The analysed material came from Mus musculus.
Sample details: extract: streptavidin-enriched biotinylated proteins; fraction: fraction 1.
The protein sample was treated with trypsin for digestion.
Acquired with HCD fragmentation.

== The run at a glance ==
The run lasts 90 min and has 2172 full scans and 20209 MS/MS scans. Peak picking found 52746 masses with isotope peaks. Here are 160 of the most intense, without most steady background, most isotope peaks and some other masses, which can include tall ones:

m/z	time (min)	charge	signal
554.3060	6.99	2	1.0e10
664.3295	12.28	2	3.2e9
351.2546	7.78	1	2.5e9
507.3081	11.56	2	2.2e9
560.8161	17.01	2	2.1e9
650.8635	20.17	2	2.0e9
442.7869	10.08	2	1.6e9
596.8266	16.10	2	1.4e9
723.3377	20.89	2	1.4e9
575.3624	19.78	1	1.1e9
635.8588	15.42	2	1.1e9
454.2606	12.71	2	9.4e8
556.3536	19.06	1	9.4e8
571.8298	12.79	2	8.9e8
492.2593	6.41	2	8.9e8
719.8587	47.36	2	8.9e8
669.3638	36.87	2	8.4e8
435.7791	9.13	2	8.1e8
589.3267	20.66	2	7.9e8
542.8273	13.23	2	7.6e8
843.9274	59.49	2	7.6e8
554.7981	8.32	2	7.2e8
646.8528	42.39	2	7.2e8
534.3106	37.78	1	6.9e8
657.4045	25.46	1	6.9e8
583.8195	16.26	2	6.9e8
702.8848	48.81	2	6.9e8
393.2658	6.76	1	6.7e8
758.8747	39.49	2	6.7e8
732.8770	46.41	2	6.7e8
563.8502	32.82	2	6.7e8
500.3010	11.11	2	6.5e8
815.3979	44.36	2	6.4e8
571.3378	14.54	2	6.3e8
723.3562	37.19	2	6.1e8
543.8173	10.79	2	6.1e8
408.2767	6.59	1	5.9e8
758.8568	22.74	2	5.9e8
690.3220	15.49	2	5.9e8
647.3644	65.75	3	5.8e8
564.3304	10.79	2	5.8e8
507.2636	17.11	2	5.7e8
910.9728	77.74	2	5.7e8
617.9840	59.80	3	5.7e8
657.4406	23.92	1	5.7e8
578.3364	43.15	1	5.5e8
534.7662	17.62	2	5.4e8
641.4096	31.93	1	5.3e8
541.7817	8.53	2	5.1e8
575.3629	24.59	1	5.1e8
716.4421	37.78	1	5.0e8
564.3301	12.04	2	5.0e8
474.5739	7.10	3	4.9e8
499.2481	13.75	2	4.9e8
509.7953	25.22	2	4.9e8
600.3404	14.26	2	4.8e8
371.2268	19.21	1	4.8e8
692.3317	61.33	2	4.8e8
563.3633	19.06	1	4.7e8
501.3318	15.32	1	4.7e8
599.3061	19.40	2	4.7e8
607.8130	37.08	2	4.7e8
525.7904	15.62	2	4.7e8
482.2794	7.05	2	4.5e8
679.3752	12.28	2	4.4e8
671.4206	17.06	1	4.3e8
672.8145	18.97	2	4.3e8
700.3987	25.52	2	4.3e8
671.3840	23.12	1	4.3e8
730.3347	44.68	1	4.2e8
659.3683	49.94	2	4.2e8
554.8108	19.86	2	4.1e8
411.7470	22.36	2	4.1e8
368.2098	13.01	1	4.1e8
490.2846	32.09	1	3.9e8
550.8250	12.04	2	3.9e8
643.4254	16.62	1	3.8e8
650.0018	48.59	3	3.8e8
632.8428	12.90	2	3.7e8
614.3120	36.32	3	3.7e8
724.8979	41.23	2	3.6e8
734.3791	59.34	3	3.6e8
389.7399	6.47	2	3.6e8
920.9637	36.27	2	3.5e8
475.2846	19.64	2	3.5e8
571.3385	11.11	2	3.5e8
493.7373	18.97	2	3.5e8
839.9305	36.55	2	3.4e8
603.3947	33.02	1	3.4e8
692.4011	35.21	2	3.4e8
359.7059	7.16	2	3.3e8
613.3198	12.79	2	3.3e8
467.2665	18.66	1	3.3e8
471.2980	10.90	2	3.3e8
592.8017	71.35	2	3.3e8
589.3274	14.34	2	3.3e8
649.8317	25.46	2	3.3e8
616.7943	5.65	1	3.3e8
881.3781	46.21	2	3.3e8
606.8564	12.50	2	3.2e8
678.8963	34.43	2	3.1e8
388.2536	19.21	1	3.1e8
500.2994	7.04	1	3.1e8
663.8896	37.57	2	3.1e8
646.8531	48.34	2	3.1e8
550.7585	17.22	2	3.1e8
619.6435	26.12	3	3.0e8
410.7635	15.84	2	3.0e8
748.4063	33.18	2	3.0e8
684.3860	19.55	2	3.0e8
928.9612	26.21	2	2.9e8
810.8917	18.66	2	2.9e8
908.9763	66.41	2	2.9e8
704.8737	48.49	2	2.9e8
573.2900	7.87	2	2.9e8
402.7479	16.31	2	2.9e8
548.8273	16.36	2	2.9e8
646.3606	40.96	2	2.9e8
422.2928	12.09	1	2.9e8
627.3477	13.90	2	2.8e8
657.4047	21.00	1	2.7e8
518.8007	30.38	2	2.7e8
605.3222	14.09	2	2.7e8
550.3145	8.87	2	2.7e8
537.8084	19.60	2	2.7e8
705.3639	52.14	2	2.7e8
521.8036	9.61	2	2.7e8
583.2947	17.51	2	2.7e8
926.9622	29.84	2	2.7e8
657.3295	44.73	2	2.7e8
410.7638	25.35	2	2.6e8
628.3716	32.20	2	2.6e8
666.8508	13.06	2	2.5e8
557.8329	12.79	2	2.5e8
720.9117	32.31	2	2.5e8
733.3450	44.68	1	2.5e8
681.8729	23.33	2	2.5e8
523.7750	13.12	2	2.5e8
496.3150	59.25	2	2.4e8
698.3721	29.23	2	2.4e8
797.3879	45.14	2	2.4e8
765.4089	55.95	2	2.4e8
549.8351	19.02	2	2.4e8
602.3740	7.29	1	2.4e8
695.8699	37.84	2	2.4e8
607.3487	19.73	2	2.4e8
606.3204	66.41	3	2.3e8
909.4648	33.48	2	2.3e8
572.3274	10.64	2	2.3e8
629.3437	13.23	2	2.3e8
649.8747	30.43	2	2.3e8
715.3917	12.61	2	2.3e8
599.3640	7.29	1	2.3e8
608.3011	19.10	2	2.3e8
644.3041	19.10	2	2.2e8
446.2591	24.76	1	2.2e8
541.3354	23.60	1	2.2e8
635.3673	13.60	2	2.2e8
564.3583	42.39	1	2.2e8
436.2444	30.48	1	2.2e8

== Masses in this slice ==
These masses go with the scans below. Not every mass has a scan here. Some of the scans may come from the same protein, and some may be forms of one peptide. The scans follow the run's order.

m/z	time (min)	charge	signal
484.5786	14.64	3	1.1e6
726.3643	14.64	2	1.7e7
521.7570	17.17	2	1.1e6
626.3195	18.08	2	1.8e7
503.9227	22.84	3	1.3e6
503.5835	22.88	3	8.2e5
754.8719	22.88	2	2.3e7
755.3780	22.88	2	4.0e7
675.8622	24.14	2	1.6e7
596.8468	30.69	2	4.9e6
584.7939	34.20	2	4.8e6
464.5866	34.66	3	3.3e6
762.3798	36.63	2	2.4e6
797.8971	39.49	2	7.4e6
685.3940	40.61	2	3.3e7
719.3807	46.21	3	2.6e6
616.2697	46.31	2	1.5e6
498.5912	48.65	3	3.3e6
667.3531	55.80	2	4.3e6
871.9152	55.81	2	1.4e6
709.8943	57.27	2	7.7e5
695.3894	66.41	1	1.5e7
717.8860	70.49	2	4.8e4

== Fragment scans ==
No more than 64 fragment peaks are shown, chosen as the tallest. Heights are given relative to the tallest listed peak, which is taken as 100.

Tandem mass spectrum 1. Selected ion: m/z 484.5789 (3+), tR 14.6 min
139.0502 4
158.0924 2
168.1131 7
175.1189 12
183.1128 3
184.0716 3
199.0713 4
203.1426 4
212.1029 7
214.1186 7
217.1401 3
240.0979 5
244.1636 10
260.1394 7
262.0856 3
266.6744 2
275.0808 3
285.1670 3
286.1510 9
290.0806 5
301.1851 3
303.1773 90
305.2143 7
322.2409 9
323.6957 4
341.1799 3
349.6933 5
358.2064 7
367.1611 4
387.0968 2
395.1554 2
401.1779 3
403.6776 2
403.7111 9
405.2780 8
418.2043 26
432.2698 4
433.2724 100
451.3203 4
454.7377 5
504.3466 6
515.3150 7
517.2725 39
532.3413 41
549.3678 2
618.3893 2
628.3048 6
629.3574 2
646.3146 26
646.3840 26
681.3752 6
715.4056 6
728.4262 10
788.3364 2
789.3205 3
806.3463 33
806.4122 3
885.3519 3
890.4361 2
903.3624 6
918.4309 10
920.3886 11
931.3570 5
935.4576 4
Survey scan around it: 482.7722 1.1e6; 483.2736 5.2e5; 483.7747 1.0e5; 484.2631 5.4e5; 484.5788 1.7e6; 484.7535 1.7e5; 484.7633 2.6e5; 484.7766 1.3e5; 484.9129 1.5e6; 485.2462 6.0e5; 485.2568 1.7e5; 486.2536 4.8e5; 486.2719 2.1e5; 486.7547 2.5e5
Likeliest peptide: (tmtpro)-QVNC(cam)EVDQR (confidence 99%)
Fragment assignments: y1-NH3+ = 158.09, y1+ = 175.12, int(VN) = 214.12, int(C(cam)E-CO) = 262.09, int(NC(cam)) = 275.08, y2-H2O+ = 285.17, y2-NH3+ = 286.15, int(C(cam)E) = 290.08, y2+ = 303.18, tag ion = 305.21, y3-NH3+ = 401.18, y6++ = 403.68, a1+ = 405.28, y3+ = 418.20, b1+ = 433.27, a2+ = 504.35, b2-NH3+ = 515.32, y4+ = 517.27, b2+ = 532.34, a3+ = 618.39, y5-H2O+ = 628.30, b3-NH3+ = 629.36, y5+ = 646.31, b3+ = 646.38, y6-H2O+ = 788.34, y6-NH3+ = 789.32, y6+ = 806.35, b4+ = 806.41, y7-NH3+ = 903.36, b5-NH3+ = 918.43, y7+ = 920.39, b5+ = 935.46

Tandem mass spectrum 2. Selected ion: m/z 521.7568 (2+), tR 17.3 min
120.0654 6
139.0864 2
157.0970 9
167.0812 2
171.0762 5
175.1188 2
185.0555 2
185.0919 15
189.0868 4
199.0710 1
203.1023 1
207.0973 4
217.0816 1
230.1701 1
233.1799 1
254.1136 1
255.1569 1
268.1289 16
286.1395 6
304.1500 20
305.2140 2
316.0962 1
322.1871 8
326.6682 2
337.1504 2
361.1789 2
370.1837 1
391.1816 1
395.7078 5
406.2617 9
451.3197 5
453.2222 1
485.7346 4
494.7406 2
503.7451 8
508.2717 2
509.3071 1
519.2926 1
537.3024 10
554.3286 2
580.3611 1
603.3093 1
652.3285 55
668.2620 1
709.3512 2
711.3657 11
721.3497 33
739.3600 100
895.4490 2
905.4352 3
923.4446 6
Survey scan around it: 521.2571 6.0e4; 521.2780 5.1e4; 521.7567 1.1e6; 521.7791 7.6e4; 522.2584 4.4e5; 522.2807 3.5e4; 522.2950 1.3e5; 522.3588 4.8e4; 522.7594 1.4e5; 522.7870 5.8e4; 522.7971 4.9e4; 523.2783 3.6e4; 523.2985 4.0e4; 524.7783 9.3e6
Likeliest peptide: (tmtpro)-TMDSPST (confidence 99%)
Fragment assignments: y1+ = 120.07, int(SP-CO) = 157.10, int(SP-H2O) = 167.08, int(SP) = 185.09, y2-H2O+ = 189.09, y2+ = 207.10, y3-H2O+ = 286.14, y3+ = 304.15, tag ion = 305.21, y4+ = 391.18, b1+ = 406.26, a2+ = 509.31, b2-H2O+ = 519.29, b2+ = 537.30, b3+ = 652.33, a4+ = 711.37, b4-H2O+ = 721.35, b4+ = 739.36, a6+ = 895.45, b6-H2O+ = 905.44, b6+ = 923.44

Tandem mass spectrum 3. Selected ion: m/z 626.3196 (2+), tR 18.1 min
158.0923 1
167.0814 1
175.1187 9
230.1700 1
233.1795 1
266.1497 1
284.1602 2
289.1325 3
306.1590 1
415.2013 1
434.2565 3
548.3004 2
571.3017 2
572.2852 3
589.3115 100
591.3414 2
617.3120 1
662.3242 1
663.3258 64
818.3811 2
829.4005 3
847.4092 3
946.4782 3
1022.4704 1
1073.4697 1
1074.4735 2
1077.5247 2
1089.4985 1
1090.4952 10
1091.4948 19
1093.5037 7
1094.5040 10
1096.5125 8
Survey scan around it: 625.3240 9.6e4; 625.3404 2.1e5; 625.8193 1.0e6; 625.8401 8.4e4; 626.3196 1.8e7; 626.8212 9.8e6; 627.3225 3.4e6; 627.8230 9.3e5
Likeliest peptide: (tmtpro)-ENDPSVMR (confidence 99%)
Fragment assignments: y1-NH3+ = 158.09, y1+ = 175.12, int(PSV-H2O) = 266.15, int(PSV) = 284.16, y2-NH3+ = 289.13, y2+ = 306.16, int(PSVM) = 415.20, b1+ = 434.26, b2+ = 548.30, y5-H2O+ = 571.30, y5-NH3+ = 572.29, y5+ = 589.31, p-H2O++ = 617.31, b3+ = 663.33, y7+ = 818.38, b5-H2O+ = 829.40, b5+ = 847.41, b6+ = 946.48, b7+ = 1077.52

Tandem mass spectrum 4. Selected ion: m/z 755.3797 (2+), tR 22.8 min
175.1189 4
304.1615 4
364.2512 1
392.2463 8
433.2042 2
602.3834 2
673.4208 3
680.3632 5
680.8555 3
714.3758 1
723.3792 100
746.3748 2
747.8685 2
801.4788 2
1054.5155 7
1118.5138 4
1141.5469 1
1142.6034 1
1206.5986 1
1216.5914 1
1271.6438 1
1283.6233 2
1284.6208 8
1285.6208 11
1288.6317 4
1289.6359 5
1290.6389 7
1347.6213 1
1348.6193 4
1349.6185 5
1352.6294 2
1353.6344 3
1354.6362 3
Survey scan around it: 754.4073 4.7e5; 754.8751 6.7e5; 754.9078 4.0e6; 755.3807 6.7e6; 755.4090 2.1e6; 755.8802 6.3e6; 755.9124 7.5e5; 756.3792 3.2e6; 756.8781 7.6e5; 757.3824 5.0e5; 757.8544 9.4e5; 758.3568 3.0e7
Likeliest peptide: (tmtpro)-SPLAQM(ox)EEER (confidence 99%)
Fragment assignments: y1+ = 175.12, y2+ = 304.16, a1+ = 364.25, b1+ = 392.25, y3+ = 433.20, b3+ = 602.38, b4+ = 673.42, p-CH4SO++ = 723.38, p-H2O++ = 746.37, b5+ = 801.48, y9-CH4SO+ = 1054.52, y9+ = 1118.51, b8-CH4SO+ = 1142.60, b8+ = 1206.60, b9-CH4SO+ = 1271.64

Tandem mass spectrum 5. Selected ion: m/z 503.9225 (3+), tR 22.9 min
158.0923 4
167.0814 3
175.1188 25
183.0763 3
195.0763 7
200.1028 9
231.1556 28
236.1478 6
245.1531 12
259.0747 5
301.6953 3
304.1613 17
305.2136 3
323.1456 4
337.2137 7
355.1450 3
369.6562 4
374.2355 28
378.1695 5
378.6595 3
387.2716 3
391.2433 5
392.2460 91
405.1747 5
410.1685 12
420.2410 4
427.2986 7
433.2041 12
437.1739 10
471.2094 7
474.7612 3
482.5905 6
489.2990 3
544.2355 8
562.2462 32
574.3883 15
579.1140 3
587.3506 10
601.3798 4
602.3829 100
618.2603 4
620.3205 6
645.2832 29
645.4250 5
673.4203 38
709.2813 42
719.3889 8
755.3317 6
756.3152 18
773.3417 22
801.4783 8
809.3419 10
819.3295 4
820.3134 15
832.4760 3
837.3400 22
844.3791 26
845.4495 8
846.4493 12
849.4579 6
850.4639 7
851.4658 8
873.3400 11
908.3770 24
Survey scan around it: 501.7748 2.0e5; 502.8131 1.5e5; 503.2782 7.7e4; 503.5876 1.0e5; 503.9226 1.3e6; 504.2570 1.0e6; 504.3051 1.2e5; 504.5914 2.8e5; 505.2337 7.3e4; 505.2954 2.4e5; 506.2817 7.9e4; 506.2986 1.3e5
The same neutral mass as scan 4, at another charge and at about the same time. Shared peaks include that scan's b1+, b3+, b4+, b5+, y1+, y2+ and y3+.
Likeliest peptide: (tmtpro)-SPLAQM(ox)EEER (confidence 99%)
Fragment assignments: y1-NH3+ = 158.09, y1+ = 175.12, int(AQ) = 200.10, y2+ = 304.16, tag ion = 305.21, y5-CH4SO++ = 323.15, y5++ = 355.15, b1+ = 392.25, y6-H2O++ = 410.17, y3+ = 433.20, p-CH4SO+++ = 482.59, b2+ = 489.30, y4-H2O+ = 544.24, y4+ = 562.25, a3+ = 574.39, b3+ = 602.38, y5-CH4SO+ = 645.28, a4+ = 645.43, b4+ = 673.42, y5+ = 709.28, y6-CH4SO+ = 773.34, b5+ = 801.48, y6-H2O+ = 819.33, y6-NH3+ = 820.31, y6+ = 837.34, y7-CH4SO+ = 844.38, y7+ = 908.38

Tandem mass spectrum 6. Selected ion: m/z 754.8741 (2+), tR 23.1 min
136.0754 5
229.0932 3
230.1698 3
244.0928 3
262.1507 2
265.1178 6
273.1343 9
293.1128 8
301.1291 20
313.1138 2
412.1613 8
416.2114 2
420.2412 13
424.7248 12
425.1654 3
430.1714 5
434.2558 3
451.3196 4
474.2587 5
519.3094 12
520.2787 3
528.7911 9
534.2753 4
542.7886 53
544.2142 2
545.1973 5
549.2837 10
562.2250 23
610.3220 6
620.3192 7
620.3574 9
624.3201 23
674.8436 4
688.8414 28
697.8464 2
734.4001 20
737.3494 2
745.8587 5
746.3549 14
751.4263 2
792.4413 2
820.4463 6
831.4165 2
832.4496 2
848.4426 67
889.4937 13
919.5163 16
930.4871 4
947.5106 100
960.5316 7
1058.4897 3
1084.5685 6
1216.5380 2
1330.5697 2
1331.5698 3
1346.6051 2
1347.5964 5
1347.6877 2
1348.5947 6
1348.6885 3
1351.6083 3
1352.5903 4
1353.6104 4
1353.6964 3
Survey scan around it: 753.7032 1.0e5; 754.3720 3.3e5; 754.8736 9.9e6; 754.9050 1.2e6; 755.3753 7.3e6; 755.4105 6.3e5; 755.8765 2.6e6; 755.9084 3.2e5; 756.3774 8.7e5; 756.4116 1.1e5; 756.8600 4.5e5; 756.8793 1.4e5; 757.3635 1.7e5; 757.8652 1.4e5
Likeliest peptide: (tmtpro)-DVTNNVHYEN (confidence 90%)
Fragment assignments: imm. Y = 136.08, int(NN) = 229.09, y2-H2O+ = 244.09, int(YE-CO) = 265.12, int(HY-CO) = 273.13, int(YE) = 293.11, int(HY) = 301.13, int(HYE-H2O) = 412.16, b1+ = 420.24, y3+ = 425.17, int(HYE) = 430.17, b2+ = 519.31, b7-NH3++ = 534.28, b7++ = 542.79, y4-H2O+ = 544.21, y4-NH3+ = 545.20, y4+ = 562.23, b3+ = 620.36, b8++ = 624.32, b9++ = 688.84, b4+ = 734.40, p-H2O++ = 745.86, p-NH3++ = 746.35, a5+ = 820.45, b5-NH3+ = 831.42, b5+ = 848.44, a6+ = 919.52, b6-NH3+ = 930.49, b6+ = 947.51, b7+ = 1084.57

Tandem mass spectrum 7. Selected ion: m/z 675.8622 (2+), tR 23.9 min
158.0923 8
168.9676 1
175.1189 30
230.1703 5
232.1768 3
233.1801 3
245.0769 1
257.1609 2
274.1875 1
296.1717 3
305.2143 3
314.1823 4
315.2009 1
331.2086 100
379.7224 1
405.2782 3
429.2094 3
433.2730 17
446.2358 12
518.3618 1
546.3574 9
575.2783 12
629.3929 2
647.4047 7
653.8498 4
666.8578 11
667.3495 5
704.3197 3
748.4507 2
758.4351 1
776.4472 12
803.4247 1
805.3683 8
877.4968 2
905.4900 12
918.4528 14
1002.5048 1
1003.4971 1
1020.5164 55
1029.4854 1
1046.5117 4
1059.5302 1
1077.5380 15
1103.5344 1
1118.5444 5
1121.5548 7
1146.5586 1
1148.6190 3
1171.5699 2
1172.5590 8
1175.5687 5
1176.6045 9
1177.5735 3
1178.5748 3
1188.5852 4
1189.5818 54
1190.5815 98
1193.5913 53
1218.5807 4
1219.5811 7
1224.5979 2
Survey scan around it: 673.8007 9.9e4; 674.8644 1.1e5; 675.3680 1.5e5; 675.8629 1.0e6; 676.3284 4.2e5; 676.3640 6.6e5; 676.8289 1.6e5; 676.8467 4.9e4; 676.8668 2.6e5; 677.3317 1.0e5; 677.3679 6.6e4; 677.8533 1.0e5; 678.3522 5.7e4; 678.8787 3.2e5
Likeliest peptide: (tmtpro)-QLTEEDGVR (confidence 99%)
Fragment assignments: y1-NH3+ = 158.09, y1+ = 175.12, int(ED) = 245.08, y2-NH3+ = 257.16, y2+ = 274.19, tag ion = 305.21, y3-NH3+ = 314.18, y3+ = 331.21, a1+ = 405.28, y4-NH3+ = 429.21, b1+ = 433.27, y4+ = 446.24, a2+ = 518.36, b2+ = 546.36, y5+ = 575.28, b3-H2O+ = 629.39, b3+ = 647.40, p-H2O++ = 666.86, p-NH3++ = 667.35, y6+ = 704.32, a4+ = 748.45, b4-H2O+ = 758.44, b4+ = 776.45, y7+ = 805.37, a5+ = 877.50, b5+ = 905.49, y8+ = 918.45, b6-H2O+ = 1002.50, b6-NH3+ = 1003.50, b6+ = 1020.52, b7-H2O+ = 1059.53, b7+ = 1077.54, a8+ = 1148.62, b8+ = 1176.60

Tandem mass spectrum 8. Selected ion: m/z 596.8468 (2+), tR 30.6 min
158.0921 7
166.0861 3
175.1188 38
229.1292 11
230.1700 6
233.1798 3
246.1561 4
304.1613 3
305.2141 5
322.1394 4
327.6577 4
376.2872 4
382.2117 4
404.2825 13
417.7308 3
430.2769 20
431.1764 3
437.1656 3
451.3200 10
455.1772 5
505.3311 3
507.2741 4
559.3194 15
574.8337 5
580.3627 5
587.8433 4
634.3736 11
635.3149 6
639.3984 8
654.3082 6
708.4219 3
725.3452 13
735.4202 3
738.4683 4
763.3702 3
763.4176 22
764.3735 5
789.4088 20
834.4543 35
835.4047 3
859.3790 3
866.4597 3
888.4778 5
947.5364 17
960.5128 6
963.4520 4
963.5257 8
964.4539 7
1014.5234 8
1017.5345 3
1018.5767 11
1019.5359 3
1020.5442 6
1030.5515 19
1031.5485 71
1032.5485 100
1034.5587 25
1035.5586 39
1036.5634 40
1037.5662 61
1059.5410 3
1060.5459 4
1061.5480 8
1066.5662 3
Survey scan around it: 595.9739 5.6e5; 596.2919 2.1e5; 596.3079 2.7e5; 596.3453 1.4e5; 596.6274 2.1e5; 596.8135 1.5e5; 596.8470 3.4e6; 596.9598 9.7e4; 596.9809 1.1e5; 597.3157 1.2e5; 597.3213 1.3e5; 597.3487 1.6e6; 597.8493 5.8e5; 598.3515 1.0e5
Likeliest peptide: (tmtpro)-VTEEAIAR (confidence 99%)
Fragment assignments: y1-NH3+ = 158.09, y1+ = 175.12, y2-NH3+ = 229.13, y2+ = 246.16, tag ion = 305.21, a1+ = 376.29, b1+ = 404.28, y4+ = 430.28, int(TEEA) = 431.18, b2+ = 505.33, y5+ = 559.32, p-H2O++ = 587.84, b3+ = 634.37, a4+ = 735.42, b4+ = 763.42, y7+ = 789.41, b5+ = 834.45, b6+ = 947.54, b7+ = 1018.58

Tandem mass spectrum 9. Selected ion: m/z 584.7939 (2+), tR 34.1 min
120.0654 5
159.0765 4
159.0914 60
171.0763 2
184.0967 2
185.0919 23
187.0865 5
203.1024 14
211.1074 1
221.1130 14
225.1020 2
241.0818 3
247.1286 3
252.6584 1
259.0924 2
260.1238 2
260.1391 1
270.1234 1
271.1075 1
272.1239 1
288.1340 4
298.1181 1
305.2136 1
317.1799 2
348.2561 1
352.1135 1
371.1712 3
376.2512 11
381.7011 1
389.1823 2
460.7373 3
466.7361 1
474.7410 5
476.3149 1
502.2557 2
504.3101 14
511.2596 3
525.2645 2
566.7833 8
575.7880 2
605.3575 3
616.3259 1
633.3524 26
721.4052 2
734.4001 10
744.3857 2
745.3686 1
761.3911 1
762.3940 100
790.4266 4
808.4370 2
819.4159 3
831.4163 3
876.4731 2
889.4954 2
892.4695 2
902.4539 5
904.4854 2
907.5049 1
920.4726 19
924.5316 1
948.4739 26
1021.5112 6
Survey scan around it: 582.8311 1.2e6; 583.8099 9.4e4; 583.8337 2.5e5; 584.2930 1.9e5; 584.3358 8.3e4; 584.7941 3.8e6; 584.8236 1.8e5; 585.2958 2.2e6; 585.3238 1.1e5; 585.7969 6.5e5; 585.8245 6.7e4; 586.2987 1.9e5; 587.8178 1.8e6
Likeliest peptide: (tmtpro)-AAADEWTT (confidence 99%)
Fragment assignments: y1+ = 120.07, imm. W = 159.09, y2-H2O+ = 203.10, y2+ = 221.11, int(WT-CO) = 260.14, int(WT-H2O) = 270.12, int(WT) = 288.13, tag ion = 305.21, a1+ = 348.26, b1+ = 376.25, y3-H2O+ = 389.18, p-H2O++ = 575.79, a4+ = 605.36, b4+ = 633.35, a5+ = 734.40, b5-H2O+ = 744.39, b5+ = 762.39, a6+ = 920.47, b6+ = 948.47

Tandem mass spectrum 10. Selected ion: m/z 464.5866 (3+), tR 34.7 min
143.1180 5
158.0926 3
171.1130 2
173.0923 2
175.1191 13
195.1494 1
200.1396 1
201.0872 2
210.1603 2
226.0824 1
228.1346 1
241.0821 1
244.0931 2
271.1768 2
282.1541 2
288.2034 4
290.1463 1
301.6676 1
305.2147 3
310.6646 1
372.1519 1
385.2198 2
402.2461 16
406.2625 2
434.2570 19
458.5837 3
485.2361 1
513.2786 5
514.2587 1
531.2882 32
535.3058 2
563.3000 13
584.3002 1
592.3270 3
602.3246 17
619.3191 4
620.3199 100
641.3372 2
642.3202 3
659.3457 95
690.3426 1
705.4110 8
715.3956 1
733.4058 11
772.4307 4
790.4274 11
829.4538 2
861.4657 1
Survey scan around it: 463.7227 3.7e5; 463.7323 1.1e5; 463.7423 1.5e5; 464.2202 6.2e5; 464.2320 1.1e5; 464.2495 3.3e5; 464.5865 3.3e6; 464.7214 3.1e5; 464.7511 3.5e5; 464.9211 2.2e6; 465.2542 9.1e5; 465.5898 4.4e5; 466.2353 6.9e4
Likeliest peptide: (tmtpro)-EEGLGAENLR (confidence 99%)
Fragment assignments: int(GL-CO) = 143.12, y1-NH3+ = 158.09, int(GL) = 171.11, int(AE-CO) = 173.09, y1+ = 175.12, int(NL-CO) = 200.14, int(AE) = 201.09, int(EN-H2O) = 226.08, int(NL) = 228.13, int(EN) = 244.09, y2-NH3+ = 271.18, y2+ = 288.20, y5++ = 301.67, tag ion = 305.21, int(GAEN) = 372.15, y3-NH3+ = 385.22, y3+ = 402.25, a1+ = 406.26, b1+ = 434.26, p-H2O+++ = 458.58, y4-H2O+ = 513.28, y4-NH3+ = 514.26, y4+ = 531.29, a2+ = 535.31, b2+ = 563.30, a3+ = 592.33, y5+ = 602.32, b3+ = 620.32, y6-H2O+ = 641.34, y6-NH3+ = 642.32, y6+ = 659.35, a4+ = 705.41, b4-H2O+ = 715.40, b4+ = 733.41, y7+ = 772.43, b5+ = 790.43, y8+ = 829.45, b6+ = 861.47

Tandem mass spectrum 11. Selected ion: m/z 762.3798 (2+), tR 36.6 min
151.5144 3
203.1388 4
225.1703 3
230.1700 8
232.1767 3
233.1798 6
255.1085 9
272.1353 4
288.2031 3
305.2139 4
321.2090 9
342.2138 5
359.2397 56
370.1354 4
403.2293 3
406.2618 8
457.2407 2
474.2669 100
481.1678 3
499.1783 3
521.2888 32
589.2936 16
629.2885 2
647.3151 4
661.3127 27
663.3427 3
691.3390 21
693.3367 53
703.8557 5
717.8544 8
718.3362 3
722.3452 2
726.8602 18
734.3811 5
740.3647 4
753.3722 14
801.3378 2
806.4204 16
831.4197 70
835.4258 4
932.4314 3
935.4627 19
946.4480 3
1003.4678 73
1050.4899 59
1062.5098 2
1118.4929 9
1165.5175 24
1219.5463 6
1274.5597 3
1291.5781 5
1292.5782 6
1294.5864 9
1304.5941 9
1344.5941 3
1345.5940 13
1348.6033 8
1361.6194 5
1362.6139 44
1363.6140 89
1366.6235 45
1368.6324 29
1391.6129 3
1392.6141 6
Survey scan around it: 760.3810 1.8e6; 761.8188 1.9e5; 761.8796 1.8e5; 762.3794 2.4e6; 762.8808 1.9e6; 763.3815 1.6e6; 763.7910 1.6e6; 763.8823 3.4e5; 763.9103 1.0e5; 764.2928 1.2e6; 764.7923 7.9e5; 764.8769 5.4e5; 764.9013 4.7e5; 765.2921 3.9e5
Likeliest peptide: (tmtpro)-TDGDIEDDRLA (confidence 99%)
Fragment assignments: y2+ = 203.14, int(DR) = 272.14, tag ion = 305.21, y3-NH3+ = 342.21, y3+ = 359.24, b1+ = 406.26, y4-NH3+ = 457.24, y4+ = 474.27, b2+ = 521.29, y5+ = 589.29, b9++ = 661.31, b4+ = 693.34, b10++ = 717.85, y6+ = 718.34, p-H2O++ = 753.37, b5+ = 806.42, y7+ = 831.42, b6+ = 935.46, y8+ = 946.45, y9+ = 1003.47, b7+ = 1050.49, y10+ = 1118.49, b8+ = 1165.52, b9-NH3+ = 1304.59

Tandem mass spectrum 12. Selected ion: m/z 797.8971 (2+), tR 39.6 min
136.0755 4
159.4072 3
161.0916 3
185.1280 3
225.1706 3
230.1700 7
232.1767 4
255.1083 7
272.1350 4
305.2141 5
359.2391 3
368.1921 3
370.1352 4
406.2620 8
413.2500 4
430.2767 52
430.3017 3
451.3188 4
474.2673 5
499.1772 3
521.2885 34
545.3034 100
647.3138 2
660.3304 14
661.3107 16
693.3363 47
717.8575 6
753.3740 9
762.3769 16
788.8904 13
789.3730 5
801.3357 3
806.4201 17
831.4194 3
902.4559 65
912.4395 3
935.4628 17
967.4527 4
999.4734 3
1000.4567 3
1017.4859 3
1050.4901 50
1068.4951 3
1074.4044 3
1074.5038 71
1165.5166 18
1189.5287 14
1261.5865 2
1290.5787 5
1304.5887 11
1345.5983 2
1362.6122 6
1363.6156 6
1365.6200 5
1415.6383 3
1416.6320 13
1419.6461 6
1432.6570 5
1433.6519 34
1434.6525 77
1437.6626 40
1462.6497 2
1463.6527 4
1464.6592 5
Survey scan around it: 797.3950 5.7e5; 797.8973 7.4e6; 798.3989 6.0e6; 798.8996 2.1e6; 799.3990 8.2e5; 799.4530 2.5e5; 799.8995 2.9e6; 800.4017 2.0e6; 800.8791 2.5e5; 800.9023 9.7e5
Compared with scan 11, the neutral mass is about 71.03 Da heavier. Shared peaks include that scan's b2+, b4+, b5+, b6+, b7+, b8+, b9++ and b10++. Shifted by that mass: scan 11's y3+ to 430.28 (y4+ here), y4+ to 545.30 (y5+ here), y5+ to 660.33 (y6+ here), y6+ to 789.37 (y7+ here), y7+ to 902.46 (y8+ here).
Likeliest peptide: (tmtpro)-TDGDIEDDRLAA (confidence 99%)
Fragment assignments: y2+ = 161.09, int(LA) = 185.13, int(DR) = 272.14, tag ion = 305.21, b1+ = 406.26, y4-NH3+ = 413.25, y4+ = 430.28, b2+ = 521.29, y5+ = 545.30, y6+ = 660.33, b9++ = 661.31, b4+ = 693.34, b10++ = 717.86, b11++ = 753.37, p-H2O++ = 788.89, y7+ = 789.37, b5+ = 806.42, y8+ = 902.46, b6+ = 935.46, y9-H2O+ = 999.47, y9-NH3+ = 1000.46, y9+ = 1017.49, b7+ = 1050.49, y10+ = 1074.50, b8+ = 1165.52, y11+ = 1189.53, b9-NH3+ = 1304.59

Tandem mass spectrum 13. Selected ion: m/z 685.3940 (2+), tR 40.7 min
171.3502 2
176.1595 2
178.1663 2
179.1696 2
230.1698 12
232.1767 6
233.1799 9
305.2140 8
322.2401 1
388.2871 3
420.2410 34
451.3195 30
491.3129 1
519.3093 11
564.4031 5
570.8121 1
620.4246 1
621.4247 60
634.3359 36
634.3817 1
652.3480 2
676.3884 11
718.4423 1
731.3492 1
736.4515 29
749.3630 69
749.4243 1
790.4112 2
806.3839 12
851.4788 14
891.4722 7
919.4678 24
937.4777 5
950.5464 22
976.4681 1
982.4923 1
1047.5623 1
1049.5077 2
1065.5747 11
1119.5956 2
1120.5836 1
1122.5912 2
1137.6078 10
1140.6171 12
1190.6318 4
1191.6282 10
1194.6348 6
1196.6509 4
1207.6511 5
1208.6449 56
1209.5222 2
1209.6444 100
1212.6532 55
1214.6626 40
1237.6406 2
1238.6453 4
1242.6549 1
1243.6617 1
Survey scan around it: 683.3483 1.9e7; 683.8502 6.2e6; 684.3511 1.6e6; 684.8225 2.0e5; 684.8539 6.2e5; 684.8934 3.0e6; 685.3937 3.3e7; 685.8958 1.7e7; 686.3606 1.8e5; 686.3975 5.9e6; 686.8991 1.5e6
Likeliest peptide: (tmtpro)-DVDDGLK(tmtpro) (confidence 99%)
Fragment assignments: tag ion = 305.21, b1+ = 420.24, y1+ = 451.32, a2+ = 491.31, b2+ = 519.31, y2+ = 564.40, y3+ = 621.42, b3+ = 634.34, p-H2O++ = 676.39, y4-H2O+ = 718.44, b4-H2O+ = 731.35, y4+ = 736.45, b4+ = 749.36, b5+ = 806.38, y5+ = 851.48, a6+ = 891.47, b6+ = 919.47, y6+ = 950.55

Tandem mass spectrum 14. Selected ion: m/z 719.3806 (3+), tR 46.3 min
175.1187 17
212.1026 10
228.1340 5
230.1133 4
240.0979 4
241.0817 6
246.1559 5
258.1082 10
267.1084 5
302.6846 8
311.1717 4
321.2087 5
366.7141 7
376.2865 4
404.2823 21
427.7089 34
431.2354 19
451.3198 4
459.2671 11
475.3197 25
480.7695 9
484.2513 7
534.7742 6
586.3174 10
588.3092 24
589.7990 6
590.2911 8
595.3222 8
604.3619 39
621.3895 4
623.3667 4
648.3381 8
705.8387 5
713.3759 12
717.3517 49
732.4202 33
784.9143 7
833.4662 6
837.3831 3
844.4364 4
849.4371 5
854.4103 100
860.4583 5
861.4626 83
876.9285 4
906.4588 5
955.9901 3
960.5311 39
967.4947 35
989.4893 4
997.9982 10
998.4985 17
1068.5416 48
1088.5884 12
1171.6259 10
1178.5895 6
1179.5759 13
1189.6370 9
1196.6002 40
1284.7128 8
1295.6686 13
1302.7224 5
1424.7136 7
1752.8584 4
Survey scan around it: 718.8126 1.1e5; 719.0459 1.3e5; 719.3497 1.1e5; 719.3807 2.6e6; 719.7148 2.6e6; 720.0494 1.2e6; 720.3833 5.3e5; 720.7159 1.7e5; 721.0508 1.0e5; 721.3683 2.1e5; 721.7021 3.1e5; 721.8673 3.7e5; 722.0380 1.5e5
Likeliest peptide: (tmtpro)-VAEQEVQTIHEENVAR (confidence 99%)
Fragment assignments: y1+ = 175.12, int(QT-H2O) = 212.10, int(VQ) = 228.13, int(QT) = 230.11, int(EQ-H2O) = 240.10, y2+ = 246.16, int(EQ) = 258.11, int(HE) = 267.11, a1+ = 376.29, b1+ = 404.28, y7++ = 427.71, y4+ = 459.27, b2+ = 475.32, y8++ = 484.25, y9++ = 534.77, y5+ = 588.31, y10-H2O++ = 589.80, y10-NH3++ = 590.29, b3+ = 604.36, y11++ = 648.34, p-H2O+++ = 713.38, y6+ = 717.35, b4+ = 732.42, b11++ = 784.91, a5+ = 833.47, y7-NH3+ = 837.38, b5-NH3+ = 844.44, b12++ = 849.44, y7+ = 854.41, b5+ = 861.46, y15++ = 876.93, b13++ = 906.46, b14++ = 955.99, b6+ = 960.53, y8+ = 967.49, y9+ = 1068.54, b7+ = 1088.59, b8-H2O+ = 1171.63, y10-H2O+ = 1178.59, y10-NH3+ = 1179.58, b8+ = 1189.64, y10+ = 1196.60, b9-H2O+ = 1284.71, y11+ = 1295.67, b9+ = 1302.72, y12+ = 1424.71, y15+ = 1752.86

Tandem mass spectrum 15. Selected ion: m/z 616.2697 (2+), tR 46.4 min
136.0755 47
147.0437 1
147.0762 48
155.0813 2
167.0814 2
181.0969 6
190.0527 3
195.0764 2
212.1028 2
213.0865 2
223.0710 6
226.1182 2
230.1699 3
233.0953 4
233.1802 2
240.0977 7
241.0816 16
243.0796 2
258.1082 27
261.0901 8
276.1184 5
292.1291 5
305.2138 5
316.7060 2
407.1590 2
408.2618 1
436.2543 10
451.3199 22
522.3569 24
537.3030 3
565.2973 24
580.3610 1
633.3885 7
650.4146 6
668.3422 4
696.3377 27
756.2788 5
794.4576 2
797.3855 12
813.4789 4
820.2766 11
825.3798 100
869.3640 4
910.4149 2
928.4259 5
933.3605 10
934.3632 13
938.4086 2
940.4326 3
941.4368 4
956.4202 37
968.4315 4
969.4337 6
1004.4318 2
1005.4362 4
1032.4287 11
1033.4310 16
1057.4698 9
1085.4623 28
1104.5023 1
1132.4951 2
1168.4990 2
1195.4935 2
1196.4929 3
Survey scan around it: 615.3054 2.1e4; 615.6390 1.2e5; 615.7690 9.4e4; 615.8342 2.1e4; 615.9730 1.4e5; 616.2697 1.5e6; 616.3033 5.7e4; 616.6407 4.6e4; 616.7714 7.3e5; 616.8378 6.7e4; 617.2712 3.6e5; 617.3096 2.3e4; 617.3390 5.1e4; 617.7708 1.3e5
Likeliest peptide: (tmtpro)-MEMEMEQ (confidence 98%)
Fragment assignments: y1+ = 147.08, int(EM-CO) = 233.10, int(EM-H2O) = 243.08, y2-H2O+ = 258.11, int(EM) = 261.09, y2+ = 276.12, tag ion = 305.21, y3+ = 407.16, a1+ = 408.26, b1+ = 436.25, a2+ = 537.30, b2+ = 565.30, a3+ = 668.34, b3+ = 696.34, a4+ = 797.39, b4+ = 825.38, a5+ = 928.43, b5-H2O+ = 938.41, b5+ = 956.42, a6+ = 1057.47, b6+ = 1085.46

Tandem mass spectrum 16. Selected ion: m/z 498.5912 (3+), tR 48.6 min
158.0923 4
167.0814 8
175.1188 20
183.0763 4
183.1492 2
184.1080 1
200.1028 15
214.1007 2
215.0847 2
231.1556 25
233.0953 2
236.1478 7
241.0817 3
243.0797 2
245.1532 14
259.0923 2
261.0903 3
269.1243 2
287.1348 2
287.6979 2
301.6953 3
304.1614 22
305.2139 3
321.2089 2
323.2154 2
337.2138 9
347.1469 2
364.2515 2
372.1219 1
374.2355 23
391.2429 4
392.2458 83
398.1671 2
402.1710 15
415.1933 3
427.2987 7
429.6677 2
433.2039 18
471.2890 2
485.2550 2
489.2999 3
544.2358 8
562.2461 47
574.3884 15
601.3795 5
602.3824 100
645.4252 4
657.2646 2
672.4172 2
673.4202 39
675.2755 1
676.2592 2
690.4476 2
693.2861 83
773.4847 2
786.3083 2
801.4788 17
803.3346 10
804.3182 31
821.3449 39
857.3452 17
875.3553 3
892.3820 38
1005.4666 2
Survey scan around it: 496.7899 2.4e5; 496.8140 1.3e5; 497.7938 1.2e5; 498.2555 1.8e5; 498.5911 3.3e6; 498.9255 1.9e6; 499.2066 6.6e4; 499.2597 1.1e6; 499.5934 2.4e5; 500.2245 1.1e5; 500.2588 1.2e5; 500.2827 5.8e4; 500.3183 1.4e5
Relative to scan 4, this peptide measures about 15.99 Da lighter. The peaks in common include that scan's b1+, b3+, b4+, b5+, y1+, y2+ and y3+.
Likeliest peptide: (tmtpro)-SPLAQMEEER (confidence 99%)
Fragment assignments: y1-NH3+ = 158.09, y1+ = 175.12, int(AQ) = 200.10, int(ME-CO) = 233.10, int(EE-H2O) = 241.08, int(ME-H2O) = 243.08, int(EE) = 259.09, int(ME) = 261.09, y2-NH3+ = 287.13, y2+ = 304.16, tag ion = 305.21, y5++ = 347.15, a1+ = 364.25, b1+ = 392.25, y6-H2O++ = 402.17, y3-H2O+ = 415.19, y3+ = 433.20, b2-H2O+ = 471.29, b2+ = 489.30, y4-H2O+ = 544.24, y4+ = 562.25, a3+ = 574.39, b3+ = 602.38, a4+ = 645.43, b4+ = 673.42, y5-H2O+ = 675.28, y5-NH3+ = 676.26, y5+ = 693.29, a5+ = 773.48, b5+ = 801.48, y6-H2O+ = 803.33, y6-NH3+ = 804.32, y6+ = 821.34, y7-NH3+ = 875.36, y7+ = 892.38, y8+ = 1005.47

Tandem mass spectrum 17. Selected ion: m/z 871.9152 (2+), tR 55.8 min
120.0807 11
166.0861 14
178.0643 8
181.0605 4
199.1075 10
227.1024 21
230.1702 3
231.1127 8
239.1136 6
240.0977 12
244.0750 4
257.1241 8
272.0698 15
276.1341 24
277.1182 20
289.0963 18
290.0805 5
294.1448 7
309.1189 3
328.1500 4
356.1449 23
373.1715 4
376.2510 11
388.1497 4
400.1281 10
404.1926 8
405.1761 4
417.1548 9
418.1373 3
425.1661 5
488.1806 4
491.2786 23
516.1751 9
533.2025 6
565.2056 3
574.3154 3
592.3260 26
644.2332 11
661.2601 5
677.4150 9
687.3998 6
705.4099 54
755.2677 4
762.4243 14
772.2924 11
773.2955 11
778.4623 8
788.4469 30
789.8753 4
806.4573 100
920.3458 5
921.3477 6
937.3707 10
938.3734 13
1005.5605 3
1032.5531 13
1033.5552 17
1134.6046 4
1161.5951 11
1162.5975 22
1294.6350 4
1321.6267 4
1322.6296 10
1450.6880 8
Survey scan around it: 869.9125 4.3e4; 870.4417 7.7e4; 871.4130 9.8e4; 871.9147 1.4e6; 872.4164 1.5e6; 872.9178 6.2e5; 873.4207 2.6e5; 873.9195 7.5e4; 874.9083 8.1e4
Likeliest peptide: (tmtpro)-ADTLTPEEC(cam)QQF (confidence 99%)
Fragment assignments: imm. F = 120.08, y1+ = 166.09, int(TP) = 199.11, int(PE) = 227.10, int(QQ) = 257.12, int(EC(cam)-H2O) = 272.07, y2-H2O+ = 276.13, y2-NH3+ = 277.12, int(C(cam)Q) = 289.10, int(EC(cam)) = 290.08, y2+ = 294.14, int(TPE) = 328.15, int(PEE) = 356.14, b1+ = 376.25, int(EC(cam)Q-H2O) = 400.13, y3-H2O+ = 404.19, y3-NH3+ = 405.18, int(C(cam)QQ) = 417.15, int(EC(cam)Q) = 418.14, b2+ = 491.28, int(PEEC(cam)) = 516.18, y4-NH3+ = 565.21, b3-H2O+ = 574.32, b3+ = 592.33, int(PEEC(cam)Q) = 644.23, a4+ = 677.42, b4-H2O+ = 687.40, b4+ = 705.41, int(PEEC(cam)QQ) = 772.29, int(PEEC(cam)QQ) isotope = 773.30, a5+ = 778.46, b5-H2O+ = 788.45, b5+ = 806.46, y7-NH3+ = 920.35, y7-NH3+ isotope = 921.35, y7+ = 937.37, b7+ = 1032.55, b7+ isotope = 1033.56, b8+ = 1161.60, b9+ = 1321.63

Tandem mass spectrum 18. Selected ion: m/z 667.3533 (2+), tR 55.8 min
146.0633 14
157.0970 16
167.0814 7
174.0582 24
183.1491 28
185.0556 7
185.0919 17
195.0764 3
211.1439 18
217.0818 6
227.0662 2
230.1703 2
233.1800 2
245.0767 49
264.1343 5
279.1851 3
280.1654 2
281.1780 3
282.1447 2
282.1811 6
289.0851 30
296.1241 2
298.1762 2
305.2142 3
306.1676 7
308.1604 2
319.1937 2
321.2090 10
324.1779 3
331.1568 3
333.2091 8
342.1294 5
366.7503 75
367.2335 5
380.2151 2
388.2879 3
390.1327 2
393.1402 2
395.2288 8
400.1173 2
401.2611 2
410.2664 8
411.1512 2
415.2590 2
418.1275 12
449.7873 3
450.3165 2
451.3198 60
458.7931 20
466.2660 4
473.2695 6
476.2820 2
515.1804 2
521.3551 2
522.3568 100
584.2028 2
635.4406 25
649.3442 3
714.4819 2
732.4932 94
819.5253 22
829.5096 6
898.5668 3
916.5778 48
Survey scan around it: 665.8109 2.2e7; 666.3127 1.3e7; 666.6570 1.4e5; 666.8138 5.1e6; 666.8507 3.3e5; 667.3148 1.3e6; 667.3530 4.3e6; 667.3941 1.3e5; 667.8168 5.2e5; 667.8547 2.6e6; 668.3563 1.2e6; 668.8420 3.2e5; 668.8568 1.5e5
Likeliest peptide: (ac)-MDEPSPLAK(tmtpro) (confidence 99%)
Fragment assignments: a1+ = 146.06, int(PS-CO) = 157.10, int(PS-H2O) = 167.08, b1+ = 174.06, int(PL-CO) = 183.15, int(PS) = 185.09, int(PL) = 211.14, int(DE-CO) = 217.08, int(DE-H2O) = 227.07, int(DE) = 245.08, int(PSP-H2O) = 264.13, int(SPL-H2O) = 280.17, int(PSP) = 282.14, int(PLA) = 282.18, b2+ = 289.09, int(SPL) = 298.18, tag ion = 305.21, int(DEP) = 342.13, y4++ = 366.75, a3+ = 390.13, int(PSPL) = 395.23, b3-H2O+ = 400.12, y5-H2O++ = 401.26, y5++ = 410.27, b3+ = 418.13, y6-H2O++ = 449.79, y1+ = 451.32, y6++ = 458.79, int(PSPLA) = 466.27, b4+ = 515.18, y2+ = 522.36, b5-H2O+ = 584.20, y3+ = 635.44, y4-H2O+ = 714.48, y4+ = 732.49, y5+ = 819.53, y6-H2O+ = 898.57, y6+ = 916.58

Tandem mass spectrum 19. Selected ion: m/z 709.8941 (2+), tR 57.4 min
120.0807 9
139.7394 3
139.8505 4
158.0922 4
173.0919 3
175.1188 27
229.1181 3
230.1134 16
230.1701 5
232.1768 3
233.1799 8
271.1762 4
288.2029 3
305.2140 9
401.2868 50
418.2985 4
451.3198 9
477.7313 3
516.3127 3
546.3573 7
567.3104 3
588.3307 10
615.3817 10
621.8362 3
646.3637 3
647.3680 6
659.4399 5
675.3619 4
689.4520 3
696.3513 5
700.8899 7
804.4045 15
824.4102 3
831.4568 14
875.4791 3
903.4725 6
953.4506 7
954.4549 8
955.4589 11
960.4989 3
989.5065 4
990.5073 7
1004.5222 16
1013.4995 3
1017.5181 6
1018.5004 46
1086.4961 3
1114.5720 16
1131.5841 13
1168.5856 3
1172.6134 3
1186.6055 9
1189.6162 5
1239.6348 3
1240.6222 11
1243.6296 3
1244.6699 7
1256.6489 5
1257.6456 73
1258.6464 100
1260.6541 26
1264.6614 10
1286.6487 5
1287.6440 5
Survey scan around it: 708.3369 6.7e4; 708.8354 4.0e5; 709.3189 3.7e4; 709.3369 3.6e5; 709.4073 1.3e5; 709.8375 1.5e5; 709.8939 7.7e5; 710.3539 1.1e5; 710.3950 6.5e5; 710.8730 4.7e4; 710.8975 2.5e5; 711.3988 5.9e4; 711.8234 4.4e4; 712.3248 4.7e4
Likeliest peptide: (tmtpro)-PGESEVDLLR (confidence 99%)
Fragment assignments: y1-NH3+ = 158.09, y1+ = 175.12, y2-NH3+ = 271.18, y2+ = 288.20, tag ion = 305.21, y3+ = 401.29, y4+ = 516.31, b3+ = 588.33, y5+ = 615.38, a4+ = 647.37, b4+ = 675.36, p-H2O++ = 700.89, b5+ = 804.40, y7+ = 831.46, a6+ = 875.48, b6+ = 903.47, y8+ = 960.50, a7+ = 990.51, y9+ = 1017.52, b7+ = 1018.50, b8+ = 1131.58, b9+ = 1244.67

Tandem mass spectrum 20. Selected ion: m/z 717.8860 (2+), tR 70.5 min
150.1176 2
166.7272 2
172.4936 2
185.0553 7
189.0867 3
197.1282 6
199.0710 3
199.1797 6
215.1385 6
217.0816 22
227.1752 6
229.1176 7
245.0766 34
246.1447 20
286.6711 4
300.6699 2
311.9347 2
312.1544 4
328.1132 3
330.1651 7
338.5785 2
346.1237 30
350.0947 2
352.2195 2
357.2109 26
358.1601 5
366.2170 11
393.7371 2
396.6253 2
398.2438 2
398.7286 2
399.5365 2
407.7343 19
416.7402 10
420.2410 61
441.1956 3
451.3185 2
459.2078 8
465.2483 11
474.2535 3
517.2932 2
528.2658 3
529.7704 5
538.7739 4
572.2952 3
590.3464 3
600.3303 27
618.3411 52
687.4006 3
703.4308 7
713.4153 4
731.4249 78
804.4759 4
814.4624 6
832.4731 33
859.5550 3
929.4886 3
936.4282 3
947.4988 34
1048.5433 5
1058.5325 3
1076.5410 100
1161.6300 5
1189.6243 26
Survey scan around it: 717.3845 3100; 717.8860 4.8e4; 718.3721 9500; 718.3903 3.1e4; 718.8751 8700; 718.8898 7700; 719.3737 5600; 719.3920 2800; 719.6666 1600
Likeliest peptide: (tmtpro)-DPTLTDELLN (confidence 99%)
Fragment assignments: int(TD-CO) = 189.09, int(TL-H2O) = 197.13, int(TD-H2O) = 199.07, int(LL-CO) = 199.18, int(TL) = 215.14, int(TD) = 217.08, int(LL) = 227.18, y2-NH3+ = 229.12, int(DE) = 245.08, y2+ = 246.14, int(LTD-H2O) = 312.15, int(TDE-H2O) = 328.11, int(LTD) = 330.17, int(TDE) = 346.12, int(DEL) = 358.16, b1+ = 420.24, int(LTDE) = 459.21, b2+ = 517.29, int(PTLTD) = 528.27, a3+ = 590.35, b3-H2O+ = 600.33, b3+ = 618.34, a4+ = 703.43, b4-H2O+ = 713.42, b4+ = 731.42, a5+ = 804.48, b5-H2O+ = 814.46, b5+ = 832.47, b6-H2O+ = 929.49, b6+ = 947.50, a7+ = 1048.54, b7-H2O+ = 1058.53, b7+ = 1076.54, a8+ = 1161.63, b8+ = 1189.62

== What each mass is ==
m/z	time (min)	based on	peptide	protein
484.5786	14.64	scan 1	(tmtpro)-QVNC(cam)EVDQR	Acaca
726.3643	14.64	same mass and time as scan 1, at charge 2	(tmtpro)-QVNC(cam)EVDQR	Acaca
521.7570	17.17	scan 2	(tmtpro)-TMDSPST	Acaca
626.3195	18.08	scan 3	(tmtpro)-ENDPSVMR	Acaca
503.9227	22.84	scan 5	(tmtpro)-SPLAQM(ox)EEER	Septin7
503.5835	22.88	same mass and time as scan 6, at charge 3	(tmtpro)-DVTNNVHYEN	Septin7
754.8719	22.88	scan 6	(tmtpro)-DVTNNVHYEN	Septin7
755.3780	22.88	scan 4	(tmtpro)-SPLAQM(ox)EEER	Septin7
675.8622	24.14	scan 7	(tmtpro)-QLTEEDGVR	Acaca
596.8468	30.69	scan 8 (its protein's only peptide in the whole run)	(tmtpro)-VTEEAIAR	Nrbp2 (rests on one peptide)
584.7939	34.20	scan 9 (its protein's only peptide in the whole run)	(tmtpro)-AAADEWTT	Ttn (rests on one peptide)
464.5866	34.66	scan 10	(tmtpro)-EEGLGAENLR	Acaca
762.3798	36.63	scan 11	(tmtpro)-TDGDIEDDRLA	Acaca
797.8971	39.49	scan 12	(tmtpro)-TDGDIEDDRLAA	Acaca
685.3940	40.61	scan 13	(tmtpro)-DVDDGLK(tmtpro)	Acaca
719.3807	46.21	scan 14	(tmtpro)-VAEQEVQTIHEENVAR	Rpap1
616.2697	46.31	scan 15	(tmtpro)-MEMEMEQ	Septin7
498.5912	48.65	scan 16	(tmtpro)-SPLAQMEEER	Septin7
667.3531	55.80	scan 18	(ac)-MDEPSPLAK(tmtpro)	Acaca
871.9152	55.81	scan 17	(tmtpro)-ADTLTPEEC(cam)QQF	Septin7
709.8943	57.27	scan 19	(tmtpro)-PGESEVDLLR	Rpap1
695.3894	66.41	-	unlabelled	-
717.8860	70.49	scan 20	(tmtpro)-DPTLTDELLN	Acaca

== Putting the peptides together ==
- Scans 1, 2, 3, 7, 10, 11, 12, 13, 18 and 20: 10 peptides of Acetyl-CoA carboxylase 1 (Acaca, Q5SWU9). These scans cover residues 1-9, 292-298, 747-754, 1051-1060, 1294-1305, 1338-1346, 1788-1797, 2276-2284 and 2339-2345 of its 2345 residues.
- Scans 4, 5, 6, 15, 16 and 17: 4 peptides of Septin-7 (Septin7, O55131). These scans cover residues 195-206, 298-307, 333-342 and 352-358 of its 436 residues.
- Scans 14 and 19: 2 peptides of RNA polymerase II-associated protein 1 (Rpap1, Q80TE0). These scans cover residues 8-17 and 219-234 of its 1409 residues.